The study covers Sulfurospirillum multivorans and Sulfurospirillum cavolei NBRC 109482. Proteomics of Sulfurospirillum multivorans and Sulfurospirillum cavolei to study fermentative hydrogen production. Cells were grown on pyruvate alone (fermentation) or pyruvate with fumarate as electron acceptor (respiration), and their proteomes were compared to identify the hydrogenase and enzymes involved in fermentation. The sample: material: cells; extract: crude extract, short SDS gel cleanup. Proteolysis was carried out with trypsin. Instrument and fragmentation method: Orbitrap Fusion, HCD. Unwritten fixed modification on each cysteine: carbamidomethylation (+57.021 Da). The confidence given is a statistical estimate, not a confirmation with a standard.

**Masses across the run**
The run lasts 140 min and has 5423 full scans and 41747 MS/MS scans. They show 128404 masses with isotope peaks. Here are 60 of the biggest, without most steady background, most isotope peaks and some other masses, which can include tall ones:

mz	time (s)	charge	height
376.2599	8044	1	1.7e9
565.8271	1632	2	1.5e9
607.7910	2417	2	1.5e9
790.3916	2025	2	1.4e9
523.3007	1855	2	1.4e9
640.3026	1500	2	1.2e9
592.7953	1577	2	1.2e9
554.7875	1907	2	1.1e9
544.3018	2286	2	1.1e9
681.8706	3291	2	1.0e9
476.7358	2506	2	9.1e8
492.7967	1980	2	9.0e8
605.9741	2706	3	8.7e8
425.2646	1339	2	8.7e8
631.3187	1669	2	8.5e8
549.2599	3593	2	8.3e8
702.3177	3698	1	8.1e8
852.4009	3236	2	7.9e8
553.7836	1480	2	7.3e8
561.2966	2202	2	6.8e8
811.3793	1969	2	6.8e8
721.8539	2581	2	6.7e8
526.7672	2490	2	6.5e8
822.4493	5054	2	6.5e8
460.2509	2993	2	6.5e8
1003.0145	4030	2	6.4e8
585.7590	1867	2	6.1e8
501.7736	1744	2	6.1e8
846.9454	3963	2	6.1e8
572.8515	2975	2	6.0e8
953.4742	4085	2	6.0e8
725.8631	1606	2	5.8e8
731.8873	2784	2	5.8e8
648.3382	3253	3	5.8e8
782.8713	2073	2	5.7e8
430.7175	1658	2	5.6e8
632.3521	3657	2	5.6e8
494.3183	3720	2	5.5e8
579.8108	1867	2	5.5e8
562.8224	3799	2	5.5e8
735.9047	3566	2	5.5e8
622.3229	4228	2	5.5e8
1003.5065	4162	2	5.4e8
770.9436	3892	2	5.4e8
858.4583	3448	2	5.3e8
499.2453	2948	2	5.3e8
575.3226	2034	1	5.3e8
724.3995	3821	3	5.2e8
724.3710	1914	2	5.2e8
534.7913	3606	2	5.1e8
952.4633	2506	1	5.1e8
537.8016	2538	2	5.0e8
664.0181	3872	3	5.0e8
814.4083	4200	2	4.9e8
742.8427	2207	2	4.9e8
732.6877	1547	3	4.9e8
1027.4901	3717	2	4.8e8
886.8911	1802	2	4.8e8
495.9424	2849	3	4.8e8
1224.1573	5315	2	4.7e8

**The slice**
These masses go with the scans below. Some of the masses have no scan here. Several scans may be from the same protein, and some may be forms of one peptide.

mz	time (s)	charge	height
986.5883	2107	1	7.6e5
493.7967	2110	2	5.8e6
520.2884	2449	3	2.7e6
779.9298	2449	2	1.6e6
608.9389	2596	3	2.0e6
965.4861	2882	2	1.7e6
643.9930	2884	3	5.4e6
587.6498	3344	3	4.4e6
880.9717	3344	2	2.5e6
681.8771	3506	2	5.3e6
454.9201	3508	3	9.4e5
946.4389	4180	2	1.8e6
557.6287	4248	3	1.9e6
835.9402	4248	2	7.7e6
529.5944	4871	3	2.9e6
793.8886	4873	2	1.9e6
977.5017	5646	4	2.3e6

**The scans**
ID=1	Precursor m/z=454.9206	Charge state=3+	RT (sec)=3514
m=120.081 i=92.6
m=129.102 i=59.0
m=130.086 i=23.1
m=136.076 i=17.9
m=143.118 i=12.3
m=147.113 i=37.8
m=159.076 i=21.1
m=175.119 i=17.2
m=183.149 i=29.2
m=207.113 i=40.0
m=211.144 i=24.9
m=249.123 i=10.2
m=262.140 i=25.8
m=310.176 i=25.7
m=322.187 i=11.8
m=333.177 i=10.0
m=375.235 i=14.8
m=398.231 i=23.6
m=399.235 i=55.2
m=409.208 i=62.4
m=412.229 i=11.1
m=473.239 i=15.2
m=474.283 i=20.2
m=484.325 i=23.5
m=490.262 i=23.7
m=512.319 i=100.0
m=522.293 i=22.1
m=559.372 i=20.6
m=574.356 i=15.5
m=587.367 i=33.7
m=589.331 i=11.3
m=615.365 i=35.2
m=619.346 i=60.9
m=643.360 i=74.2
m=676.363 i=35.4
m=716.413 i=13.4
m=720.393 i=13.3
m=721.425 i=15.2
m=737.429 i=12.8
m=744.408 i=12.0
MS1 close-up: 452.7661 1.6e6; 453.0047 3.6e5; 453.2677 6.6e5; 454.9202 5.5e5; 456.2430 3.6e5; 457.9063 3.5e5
Call: RLELMTPIFDK
Chance of being right: 99%
Source protein: Polyphosphate kinase (ppk, A0AA86AN10)
Assignments:
512.319 → b(4)+
120.081 → F immonium
643.360 → b(5)+
409.208 → y(3)+
619.346 → y(5)+
129.102 → y(1)-H2O+
399.235 → b(3)+
147.113 → y(1)+
615.365 → a(5)+
183.149 → PI-CO internal
262.140 → y(2)+
310.176 → y(5)++
211.144 → PI internal
484.325 → a(4)+
130.086 → y(1)-NH3+
522.293 → y(4)+
473.239 → PIFD internal
716.413 → a(6)+
720.393 → y(6)+
744.408 → b(6)+
322.187 → b(5)++
412.229 → b(7)-H2O++

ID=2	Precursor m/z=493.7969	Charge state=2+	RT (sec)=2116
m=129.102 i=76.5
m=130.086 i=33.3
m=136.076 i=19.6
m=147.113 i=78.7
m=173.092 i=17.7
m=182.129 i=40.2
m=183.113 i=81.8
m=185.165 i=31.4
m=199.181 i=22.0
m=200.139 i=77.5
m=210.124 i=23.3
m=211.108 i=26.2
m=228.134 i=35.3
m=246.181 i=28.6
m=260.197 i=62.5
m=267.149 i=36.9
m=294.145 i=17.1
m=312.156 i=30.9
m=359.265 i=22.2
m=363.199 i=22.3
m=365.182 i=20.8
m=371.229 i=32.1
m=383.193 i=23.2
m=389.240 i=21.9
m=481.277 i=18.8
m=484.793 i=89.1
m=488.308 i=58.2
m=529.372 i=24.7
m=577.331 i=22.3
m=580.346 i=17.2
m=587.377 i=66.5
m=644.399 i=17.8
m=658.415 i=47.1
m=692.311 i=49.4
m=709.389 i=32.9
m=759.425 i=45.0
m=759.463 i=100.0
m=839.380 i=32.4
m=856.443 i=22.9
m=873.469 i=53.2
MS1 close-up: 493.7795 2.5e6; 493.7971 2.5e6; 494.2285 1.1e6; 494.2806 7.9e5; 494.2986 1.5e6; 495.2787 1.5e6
Call: QVTAVVELK
Chance of being right: 99%
Source protein: Polyphosphate kinase (ppk, A0AA86AN10)
Assignments:
759.463 → y(7)+
484.793 → prec-H2O++
147.113 → y(1)+
200.139 → a(2)+
129.102 → y(1)-H2O+
587.377 → y(5)+
260.197 → y(2)+
488.308 → y(4)+
658.415 → y(6)+
228.134 → b(2)+
130.086 → y(1)-NH3+
709.389 → b(7)-H2O+
371.229 → y(3)-H2O+
312.156 → b(3)-NH3+
211.108 → b(2)-NH3+
210.124 → b(2)-H2O+
383.193 → b(4)-NH3+
389.240 → y(3)+
481.277 → b(5)-H2O+
173.092 → TA internal
580.346 → b(6)-H2O+
Probable co-eluting peptide: LNDDGIIVK [z=2] - y(2)+ 246.181, y(3)+ 359.265, y(5)+ 529.372, y(6)+ 644.399, y(7)+ 759.425, y(8)+ 873.469

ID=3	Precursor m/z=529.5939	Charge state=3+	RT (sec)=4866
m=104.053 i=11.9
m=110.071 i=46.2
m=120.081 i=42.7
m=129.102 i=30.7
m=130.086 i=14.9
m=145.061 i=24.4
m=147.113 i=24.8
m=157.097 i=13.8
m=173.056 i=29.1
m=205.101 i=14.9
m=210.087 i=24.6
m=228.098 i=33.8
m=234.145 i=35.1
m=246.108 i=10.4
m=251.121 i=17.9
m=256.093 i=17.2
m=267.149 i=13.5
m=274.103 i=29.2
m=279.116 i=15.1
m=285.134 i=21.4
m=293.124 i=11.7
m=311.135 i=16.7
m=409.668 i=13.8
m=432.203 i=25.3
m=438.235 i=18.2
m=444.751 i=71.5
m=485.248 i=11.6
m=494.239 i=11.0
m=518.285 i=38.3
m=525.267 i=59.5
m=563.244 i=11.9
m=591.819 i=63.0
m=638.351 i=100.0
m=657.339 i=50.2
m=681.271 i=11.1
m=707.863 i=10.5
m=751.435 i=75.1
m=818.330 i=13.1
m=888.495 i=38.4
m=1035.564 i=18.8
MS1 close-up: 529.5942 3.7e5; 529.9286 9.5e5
Call: DGTMFFHILSGFSK
Chance of being right: 99%
Source protein: Polyphosphate kinase (ppk, A0AA86AN10)
Assignments:
638.351 → y(6)+
751.435 → y(7)+
444.751 → y(8)++
591.819 → y(10)++
525.267 → y(5)+
657.339 → y(11)++
110.071 → H immonium
120.081 → F immonium
888.495 → y(8)+
518.285 → y(9)++
234.145 → y(2)+
129.102 → y(1)-H2O+
274.103 → b(3)+
173.056 → b(2)+
432.203 → FFH internal
147.113 → y(1)+
145.061 → a(2)+
285.134 → FH internal
1035.564 → y(9)+
438.235 → y(4)+
251.121 → MF-CO internal
256.093 → b(3)-H2O+
279.116 → MF internal
130.086 → y(1)-NH3+
409.668 → b(7)-H2O++
818.330 → b(7)-H2O+
104.053 → M immonium
563.244 → MFFH internal
681.271 → b(6)-H2O+
707.863 → y(12)++
246.108 → a(3)+

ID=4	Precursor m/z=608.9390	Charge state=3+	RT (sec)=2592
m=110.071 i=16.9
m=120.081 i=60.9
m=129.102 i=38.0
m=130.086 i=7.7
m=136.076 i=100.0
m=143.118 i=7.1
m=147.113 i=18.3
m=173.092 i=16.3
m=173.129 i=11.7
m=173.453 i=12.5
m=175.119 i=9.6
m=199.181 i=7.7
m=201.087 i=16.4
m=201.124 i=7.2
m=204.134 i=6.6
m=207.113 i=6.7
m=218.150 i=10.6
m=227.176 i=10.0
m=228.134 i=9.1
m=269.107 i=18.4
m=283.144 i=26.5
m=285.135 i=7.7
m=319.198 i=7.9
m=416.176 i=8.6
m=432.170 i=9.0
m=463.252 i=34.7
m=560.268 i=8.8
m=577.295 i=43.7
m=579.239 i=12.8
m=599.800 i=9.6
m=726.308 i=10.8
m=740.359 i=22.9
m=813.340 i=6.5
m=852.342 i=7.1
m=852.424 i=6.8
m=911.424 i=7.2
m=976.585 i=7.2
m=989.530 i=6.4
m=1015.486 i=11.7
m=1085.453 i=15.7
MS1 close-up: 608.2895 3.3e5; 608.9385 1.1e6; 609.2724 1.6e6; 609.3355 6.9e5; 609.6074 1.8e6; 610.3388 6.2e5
Call: FYMHFSTGNYNGSTAK
Chance of being right: 99%
Source protein: Polyphosphate kinase (ppk, A0AA86AN10)
Assignments:
136.076 → Y immonium
120.081 → F immonium
577.295 → y(6)+
129.102 → y(1)-H2O+
463.252 → y(5)+
283.144 → a(2)+
740.359 → y(7)+
269.107 → MH internal
147.113 → y(1)+
110.071 → H immonium
173.092 → TA internal
1085.453 → b(9)+
579.239 → b(4)+
726.308 → b(5)+
218.150 → y(2)+
432.170 → YMH internal
560.268 → y(6)-NH3+
416.176 → MHF internal
319.198 → y(3)+
130.086 → y(1)-NH3+
285.135 → HF internal
911.424 → y(9)+
201.124 → y(2)-NH3+
813.340 → b(6)+

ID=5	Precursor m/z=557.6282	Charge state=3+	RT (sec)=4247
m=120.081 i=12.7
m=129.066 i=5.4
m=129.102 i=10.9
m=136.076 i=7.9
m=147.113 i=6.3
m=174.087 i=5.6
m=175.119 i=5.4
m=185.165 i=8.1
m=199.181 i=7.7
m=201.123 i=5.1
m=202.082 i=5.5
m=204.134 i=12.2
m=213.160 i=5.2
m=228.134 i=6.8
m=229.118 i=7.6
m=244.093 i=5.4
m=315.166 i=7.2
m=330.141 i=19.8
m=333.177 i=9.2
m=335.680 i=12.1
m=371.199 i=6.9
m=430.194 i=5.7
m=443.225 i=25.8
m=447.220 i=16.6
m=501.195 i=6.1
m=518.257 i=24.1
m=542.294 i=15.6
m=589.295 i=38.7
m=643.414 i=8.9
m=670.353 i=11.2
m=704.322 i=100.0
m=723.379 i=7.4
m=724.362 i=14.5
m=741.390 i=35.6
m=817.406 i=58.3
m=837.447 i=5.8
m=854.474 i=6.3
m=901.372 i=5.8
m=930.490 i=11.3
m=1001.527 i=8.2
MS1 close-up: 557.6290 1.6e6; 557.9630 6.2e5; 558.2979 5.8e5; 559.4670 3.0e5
Call: NSQIVQALIDAANEGK
Chance of being right: 99%
Source protein: Polyphosphate kinase (ppk, A0AA86AN10)
Assignments:
704.322 → y(7)+
817.406 → y(8)+
589.295 → y(6)+
741.390 → b(7)+
443.225 → b(4)+
518.257 → y(5)+
330.141 → b(3)+
447.220 → y(4)+
542.294 → b(5)+
724.362 → b(7)-NH3+
204.134 → y(2)+
930.490 → y(9)+
670.353 → b(6)+
129.102 → y(1)-H2O+
333.177 → y(3)+
1001.527 → y(10)+
185.165 → IV-CO internal
229.118 → ID internal
723.379 → b(7)-H2O+
315.166 → y(3)-H2O+
228.134 → VQ internal
147.113 → y(1)+
854.474 → b(8)+
837.447 → b(8)-NH3+
430.194 → y(4)-NH3+
174.087 → a(2)+
202.082 → b(2)+
244.093 → NE internal
213.160 → IV internal
201.123 → ID-CO internal

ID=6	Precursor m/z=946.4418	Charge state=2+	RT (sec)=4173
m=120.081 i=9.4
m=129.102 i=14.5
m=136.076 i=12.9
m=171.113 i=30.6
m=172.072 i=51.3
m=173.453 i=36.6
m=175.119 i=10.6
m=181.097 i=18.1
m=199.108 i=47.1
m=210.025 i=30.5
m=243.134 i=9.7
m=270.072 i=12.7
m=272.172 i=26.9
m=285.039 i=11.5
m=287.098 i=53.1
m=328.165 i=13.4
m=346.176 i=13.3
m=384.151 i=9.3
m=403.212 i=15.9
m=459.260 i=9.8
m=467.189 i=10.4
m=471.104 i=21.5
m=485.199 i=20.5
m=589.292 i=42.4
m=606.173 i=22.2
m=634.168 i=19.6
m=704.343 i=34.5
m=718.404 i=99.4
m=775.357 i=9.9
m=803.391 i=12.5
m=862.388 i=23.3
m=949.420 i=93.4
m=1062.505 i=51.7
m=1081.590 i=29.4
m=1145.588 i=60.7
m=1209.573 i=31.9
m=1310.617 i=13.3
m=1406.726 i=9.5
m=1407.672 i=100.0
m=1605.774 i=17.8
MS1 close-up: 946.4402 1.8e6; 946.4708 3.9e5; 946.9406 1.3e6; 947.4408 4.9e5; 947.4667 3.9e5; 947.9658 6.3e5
Call: NGDPTPTFISSADWMPR
Chance of being right: 90%
Source protein: Polyphosphate kinase (ppk, A0AA86AN10)
Assignments:
1407.672 → y(12)+
949.420 → y(8)+
287.098 → b(3)+
1062.505 → y(9)+
172.072 → b(2)+
199.108 → PT internal
589.292 → y(4)+
704.343 → y(12)++
1209.573 → y(10)+
171.113 → PT-CO internal
272.172 → y(2)+
862.388 → y(7)+
485.199 → b(5)+
181.097 → PT-H2O internal
1605.774 → y(14)+
403.212 → y(3)+
328.165 → PTF-H2O internal
346.176 → PTF internal
1310.617 → y(11)+
270.072 → b(3)-NH3+
803.391 → y(14)++
175.119 → y(1)+
467.189 → b(5)-H2O+
775.357 → y(6)+
459.260 → PTFI internal
120.081 → F immonium
384.151 → b(4)+

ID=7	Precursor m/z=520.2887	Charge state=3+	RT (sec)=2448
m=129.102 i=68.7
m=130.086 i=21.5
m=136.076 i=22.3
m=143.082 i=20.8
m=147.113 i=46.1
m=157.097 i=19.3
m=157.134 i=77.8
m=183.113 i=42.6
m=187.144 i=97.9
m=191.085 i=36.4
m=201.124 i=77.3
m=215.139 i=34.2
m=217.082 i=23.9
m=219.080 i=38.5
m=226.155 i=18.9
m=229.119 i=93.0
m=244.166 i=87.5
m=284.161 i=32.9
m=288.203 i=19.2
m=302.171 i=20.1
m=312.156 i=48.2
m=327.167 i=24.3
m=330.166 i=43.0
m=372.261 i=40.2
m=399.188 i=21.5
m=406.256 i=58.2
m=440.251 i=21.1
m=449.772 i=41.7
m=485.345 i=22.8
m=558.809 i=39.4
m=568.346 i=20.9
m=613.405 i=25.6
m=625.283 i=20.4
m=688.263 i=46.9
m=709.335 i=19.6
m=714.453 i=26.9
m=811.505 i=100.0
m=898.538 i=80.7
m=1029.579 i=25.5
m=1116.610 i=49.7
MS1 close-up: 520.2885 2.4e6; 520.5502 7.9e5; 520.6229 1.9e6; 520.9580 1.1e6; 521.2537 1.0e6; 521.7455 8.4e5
Call: LDTLSMSPTQIKPK
Chance of being right: 99%
Source protein: Polyphosphate kinase (ppk, A0AA86AN10)
Assignments:
811.505 → y(7)+
187.144 → TL-CO internal
229.119 → b(2)+
244.166 → y(2)+
898.538 → y(8)+
201.124 → a(2)+
129.102 → y(1)-H2O+
406.256 → y(7)++
1116.610 → y(10)+
312.156 → b(3)-H2O+
147.113 → y(1)+
330.166 → b(3)+
449.772 → y(8)++
372.261 → y(3)+
558.809 → y(10)++
219.080 → SM internal
191.085 → SM-CO internal
215.139 → TL internal
714.453 → y(6)+
613.405 → y(5)+
1029.579 → y(9)+
327.167 → PTQ internal
217.082 → DT internal
485.345 → y(4)+
130.086 → y(1)-NH3+
440.251 → PTQI internal
568.346 → PTQIK internal
302.171 → a(3)+
226.155 → y(2)-H2O+

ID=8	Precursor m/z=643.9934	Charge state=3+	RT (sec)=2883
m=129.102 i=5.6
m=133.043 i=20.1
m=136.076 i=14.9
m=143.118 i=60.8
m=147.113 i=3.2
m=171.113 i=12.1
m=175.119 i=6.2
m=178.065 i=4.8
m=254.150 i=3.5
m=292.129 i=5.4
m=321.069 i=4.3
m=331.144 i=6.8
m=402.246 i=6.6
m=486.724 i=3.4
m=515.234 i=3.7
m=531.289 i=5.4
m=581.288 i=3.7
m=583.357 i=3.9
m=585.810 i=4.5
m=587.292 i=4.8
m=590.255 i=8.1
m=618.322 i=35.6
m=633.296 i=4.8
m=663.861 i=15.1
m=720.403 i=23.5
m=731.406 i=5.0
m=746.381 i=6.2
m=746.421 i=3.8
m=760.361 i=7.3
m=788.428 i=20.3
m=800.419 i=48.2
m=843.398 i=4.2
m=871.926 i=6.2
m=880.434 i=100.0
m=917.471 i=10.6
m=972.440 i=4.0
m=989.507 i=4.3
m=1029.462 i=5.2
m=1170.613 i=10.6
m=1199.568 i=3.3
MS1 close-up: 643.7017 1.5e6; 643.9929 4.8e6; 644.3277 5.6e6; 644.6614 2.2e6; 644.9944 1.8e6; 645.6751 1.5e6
Call: GICCLRPGVEGISENIR
Chance of being right: 99%
Source protein: Polyphosphate kinase (ppk, A0AA86AN10)
Assignments:
880.434 → y(15)++
143.118 → a(2)+
800.419 → y(14)++
618.322 → y(5)+
720.403 → y(13)++
788.428 → y(7)+
133.043 → C(cam) immonium
663.861 → y(12)++
171.113 → b(2)+
1170.613 → y(11)+
917.471 → y(8)+
590.255 → CCLR internal
760.361 → b(6)+
331.144 → b(3)+
402.246 → y(3)+
175.119 → y(1)+
871.926 → y(15)-NH3++
531.289 → y(4)+
731.406 → y(6)+
587.292 → y(15)+++
585.810 → y(11)++
321.069 → CC internal
254.150 → PGV internal
1199.568 → b(11)+

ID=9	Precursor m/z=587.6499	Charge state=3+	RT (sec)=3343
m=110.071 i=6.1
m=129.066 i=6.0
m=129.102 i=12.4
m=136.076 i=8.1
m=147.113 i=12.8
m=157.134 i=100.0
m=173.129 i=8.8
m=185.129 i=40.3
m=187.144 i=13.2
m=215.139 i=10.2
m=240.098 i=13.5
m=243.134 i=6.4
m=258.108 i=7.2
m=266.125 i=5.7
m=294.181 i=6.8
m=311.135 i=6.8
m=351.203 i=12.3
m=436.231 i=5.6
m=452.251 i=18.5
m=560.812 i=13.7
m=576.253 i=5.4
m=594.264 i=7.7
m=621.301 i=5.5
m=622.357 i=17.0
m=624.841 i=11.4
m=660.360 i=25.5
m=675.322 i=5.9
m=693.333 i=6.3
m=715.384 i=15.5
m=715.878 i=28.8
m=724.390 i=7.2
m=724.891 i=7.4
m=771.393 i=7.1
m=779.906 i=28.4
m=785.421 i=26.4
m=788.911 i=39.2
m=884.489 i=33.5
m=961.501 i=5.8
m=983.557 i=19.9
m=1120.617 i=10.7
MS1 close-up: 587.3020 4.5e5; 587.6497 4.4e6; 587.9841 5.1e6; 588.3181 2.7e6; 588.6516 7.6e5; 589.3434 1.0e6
Call: ALEQAGAHVVYGITGFK
Chance of being right: 99%
Source protein: Polyphosphate kinase (ppk, A0AA86AN10)
Assignments:
157.134 → a(2)+
185.129 → b(2)+
788.911 → y(15)++
884.489 → y(8)+
715.878 → y(14)-NH3++
779.906 → y(15)-H2O++
785.421 → y(7)+
660.360 → y(13)++
983.557 → y(9)+
452.251 → y(4)+
622.357 → y(6)+
715.384 → y(14)-H2O++
560.812 → y(10)++
240.098 → EQ-H2O internal
187.144 → IT-CO internal
147.113 → y(1)+
129.102 → y(1)-H2O+
351.203 → y(3)+
624.841 → y(12)++
1120.617 → y(10)+
215.139 → IT internal
136.076 → Y immonium
724.891 → y(14)++ M+1
724.390 → y(14)++
258.108 → EQ internal
294.181 → y(2)+
243.134 → LE internal
110.071 → H immonium
129.066 → AG internal
266.125 → GAH internal

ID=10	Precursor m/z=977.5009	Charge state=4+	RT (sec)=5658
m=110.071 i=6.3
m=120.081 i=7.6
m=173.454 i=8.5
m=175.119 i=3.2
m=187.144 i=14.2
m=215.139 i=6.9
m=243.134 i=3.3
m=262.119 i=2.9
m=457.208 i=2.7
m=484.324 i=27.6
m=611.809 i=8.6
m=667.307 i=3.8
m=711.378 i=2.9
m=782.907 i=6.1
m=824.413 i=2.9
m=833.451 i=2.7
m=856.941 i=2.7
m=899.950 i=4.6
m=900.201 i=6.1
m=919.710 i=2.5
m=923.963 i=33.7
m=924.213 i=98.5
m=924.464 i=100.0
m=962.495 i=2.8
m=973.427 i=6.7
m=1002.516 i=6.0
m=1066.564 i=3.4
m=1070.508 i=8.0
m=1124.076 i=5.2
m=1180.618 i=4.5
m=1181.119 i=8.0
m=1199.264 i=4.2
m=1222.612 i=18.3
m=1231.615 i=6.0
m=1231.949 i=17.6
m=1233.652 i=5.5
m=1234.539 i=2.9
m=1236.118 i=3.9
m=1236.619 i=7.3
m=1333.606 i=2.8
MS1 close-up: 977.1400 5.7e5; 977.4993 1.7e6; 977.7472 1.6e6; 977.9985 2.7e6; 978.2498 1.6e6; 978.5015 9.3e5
Call: TLPPFDSNESVFNVIDKGDVLLFHPYESFDPVLR
Chance of being right: 90%
Source protein: Polyphosphate kinase (ppk, A0AA86AN10)
Assignments:
924.464 → y(32)++++ M+2
924.213 → y(32)++++ M+1
923.963 → y(32)++++
484.324 → y(4)+
1222.612 → y(10)+
1231.949 → y(32)+++ M+1
187.144 → a(2)+
611.809 → y(10)++
1181.119 → y(20)++ M+1
120.081 → F immonium
215.139 → b(2)+
110.071 → H immonium
1002.516 → y(17)++
1231.615 → y(32)+++
1124.076 → y(19)++
1180.618 → y(20)++
1199.264 → y(31)+++
1066.564 → y(18)++
175.119 → y(1)+
711.378 → y(18)+++
962.495 → y(8)+
457.208 → PPFD internal
833.451 → y(7)+

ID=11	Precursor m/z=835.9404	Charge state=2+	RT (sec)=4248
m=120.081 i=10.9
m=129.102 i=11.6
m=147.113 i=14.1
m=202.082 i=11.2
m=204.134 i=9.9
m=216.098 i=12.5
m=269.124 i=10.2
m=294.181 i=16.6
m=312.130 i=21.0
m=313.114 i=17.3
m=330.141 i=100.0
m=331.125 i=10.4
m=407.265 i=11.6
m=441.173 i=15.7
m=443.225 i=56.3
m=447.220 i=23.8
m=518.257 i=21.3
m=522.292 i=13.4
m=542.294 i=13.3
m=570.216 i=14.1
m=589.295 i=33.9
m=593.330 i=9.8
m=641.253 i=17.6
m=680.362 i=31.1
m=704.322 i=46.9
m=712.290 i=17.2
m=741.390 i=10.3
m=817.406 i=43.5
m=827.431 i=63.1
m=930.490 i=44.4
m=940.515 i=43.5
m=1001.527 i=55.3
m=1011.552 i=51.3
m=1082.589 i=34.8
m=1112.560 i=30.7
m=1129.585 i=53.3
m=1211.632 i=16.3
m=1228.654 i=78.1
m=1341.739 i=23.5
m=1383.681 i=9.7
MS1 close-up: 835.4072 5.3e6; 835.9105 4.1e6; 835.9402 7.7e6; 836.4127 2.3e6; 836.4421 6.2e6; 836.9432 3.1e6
The same neutral mass as scan 5, in a different charge state and at about the same time. Recurring here: scan 5's y(2)+, y(4)+, y(5)+, y(6)+, y(7)+, y(8)+, y(9)+ and y(10)+.
Call: NSQIVQALIDAANEGK
Chance of being right: 99%
Source protein: Polyphosphate kinase (ppk, A0AA86AN10)
Assignments:
330.141 → b(3)+
1228.654 → y(12)+
827.431 → prec-NH3++
443.225 → b(4)+
1001.527 → y(10)+
1129.585 → y(11)+
704.322 → y(7)+
930.490 → y(9)+
817.406 → y(8)+
1082.589 → b(10)+
589.295 → y(6)+
1112.560 → y(11)-NH3+
447.220 → y(4)+
1341.739 → y(13)+
518.257 → y(5)+
312.130 → b(3)-H2O+
313.114 → b(3)-NH3+
1211.632 → y(12)-NH3+
147.113 → y(1)+
542.294 → b(5)+
216.098 → SQ internal
129.102 → y(1)-H2O+
202.082 → b(2)+
741.390 → b(7)+
204.134 → y(2)+
Probable co-eluting peptide: AGTGGDEAAIFSADLFK [z=2] - y(2)+ 294.181, y(3)+ 407.265, y(4)+ 522.292, y(5)+ 593.330, y(6)+ 680.362, y(8)+ 940.515, y(9)+ 1011.552, y(13)+ 1383.681

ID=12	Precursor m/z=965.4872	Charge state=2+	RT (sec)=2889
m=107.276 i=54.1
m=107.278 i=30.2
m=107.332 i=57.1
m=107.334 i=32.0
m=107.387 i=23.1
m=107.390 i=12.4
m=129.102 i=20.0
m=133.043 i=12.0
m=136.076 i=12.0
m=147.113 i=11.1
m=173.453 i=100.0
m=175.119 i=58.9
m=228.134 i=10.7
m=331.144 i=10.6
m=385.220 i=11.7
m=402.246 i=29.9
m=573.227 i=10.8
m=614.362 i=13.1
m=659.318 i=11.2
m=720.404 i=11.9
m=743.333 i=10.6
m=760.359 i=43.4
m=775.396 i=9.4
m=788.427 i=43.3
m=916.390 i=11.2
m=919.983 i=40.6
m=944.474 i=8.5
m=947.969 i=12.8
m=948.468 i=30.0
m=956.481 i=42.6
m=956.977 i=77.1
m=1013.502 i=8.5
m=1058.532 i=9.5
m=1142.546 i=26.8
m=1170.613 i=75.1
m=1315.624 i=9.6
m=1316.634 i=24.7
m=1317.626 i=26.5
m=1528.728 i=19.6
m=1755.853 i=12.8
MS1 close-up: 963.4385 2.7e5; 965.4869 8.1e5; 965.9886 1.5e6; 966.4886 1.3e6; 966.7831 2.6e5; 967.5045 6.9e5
The same neutral mass as scan 8, at another charge and at about the same time. The peaks in common include that scan's b(3)+, b(6)+, y(1)+, y(3)+, y(7)+, y(11)+ and y(13)++.
Call: GICCLRPGVEGISENIR
Chance of being right: 90%
Source protein: Polyphosphate kinase (ppk, A0AA86AN10)
Assignments:
956.977 → prec-NH3++
1170.613 → y(11)+
175.119 → y(1)+
760.359 → b(6)+
788.427 → y(7)+
956.481 → prec-H2O++
402.246 → y(3)+
1142.546 → b(10)+
1528.728 → b(14)+
1755.853 → b(16)+
133.043 → C(cam) immonium
720.404 → y(13)++
385.220 → y(3)-NH3+
228.134 → NI internal
331.144 → b(3)+
743.333 → b(6)-NH3+
1013.502 → b(9)+

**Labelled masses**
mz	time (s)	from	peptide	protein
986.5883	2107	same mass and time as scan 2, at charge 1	QVTAVVELK	ppk
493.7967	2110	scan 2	QVTAVVELK	ppk
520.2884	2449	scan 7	LDTLSMSPTQIKPK	ppk
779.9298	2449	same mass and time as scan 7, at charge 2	LDTLSMSPTQIKPK	ppk
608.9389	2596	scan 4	FYMHFSTGNYNGSTAK	ppk
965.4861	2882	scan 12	GICCLRPGVEGISENIR	ppk
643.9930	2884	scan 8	GICCLRPGVEGISENIR	ppk
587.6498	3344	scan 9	ALEQAGAHVVYGITGFK	ppk
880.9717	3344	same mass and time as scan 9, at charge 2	ALEQAGAHVVYGITGFK	ppk
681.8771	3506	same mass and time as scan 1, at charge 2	RLELMTPIFDK	ppk
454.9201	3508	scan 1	RLELMTPIFDK	ppk
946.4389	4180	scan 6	NGDPTPTFISSADWMPR	ppk
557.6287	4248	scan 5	NSQIVQALIDAANEGK	ppk
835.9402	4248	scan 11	NSQIVQALIDAANEGK	ppk
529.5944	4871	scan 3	DGTMFFHILSGFSK	ppk
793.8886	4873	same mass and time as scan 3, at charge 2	DGTMFFHILSGFSK	ppk
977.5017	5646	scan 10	TLPPFDSNESVFNVIDKGDVLLFHPYESFDPVLR	ppk

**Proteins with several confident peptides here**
- Scans 1, 2, 3, 4, 5, 6, 7, 8, 9, 10, 11 and 12: 10 peptides of Polyphosphate kinase (ppk, A0AA86AN10). These scans cover residues 319-352, 376-400, 414-430, 449-464, 481-494, 498-511, 560-576, 595-611 and 616-626 of its 703 residues.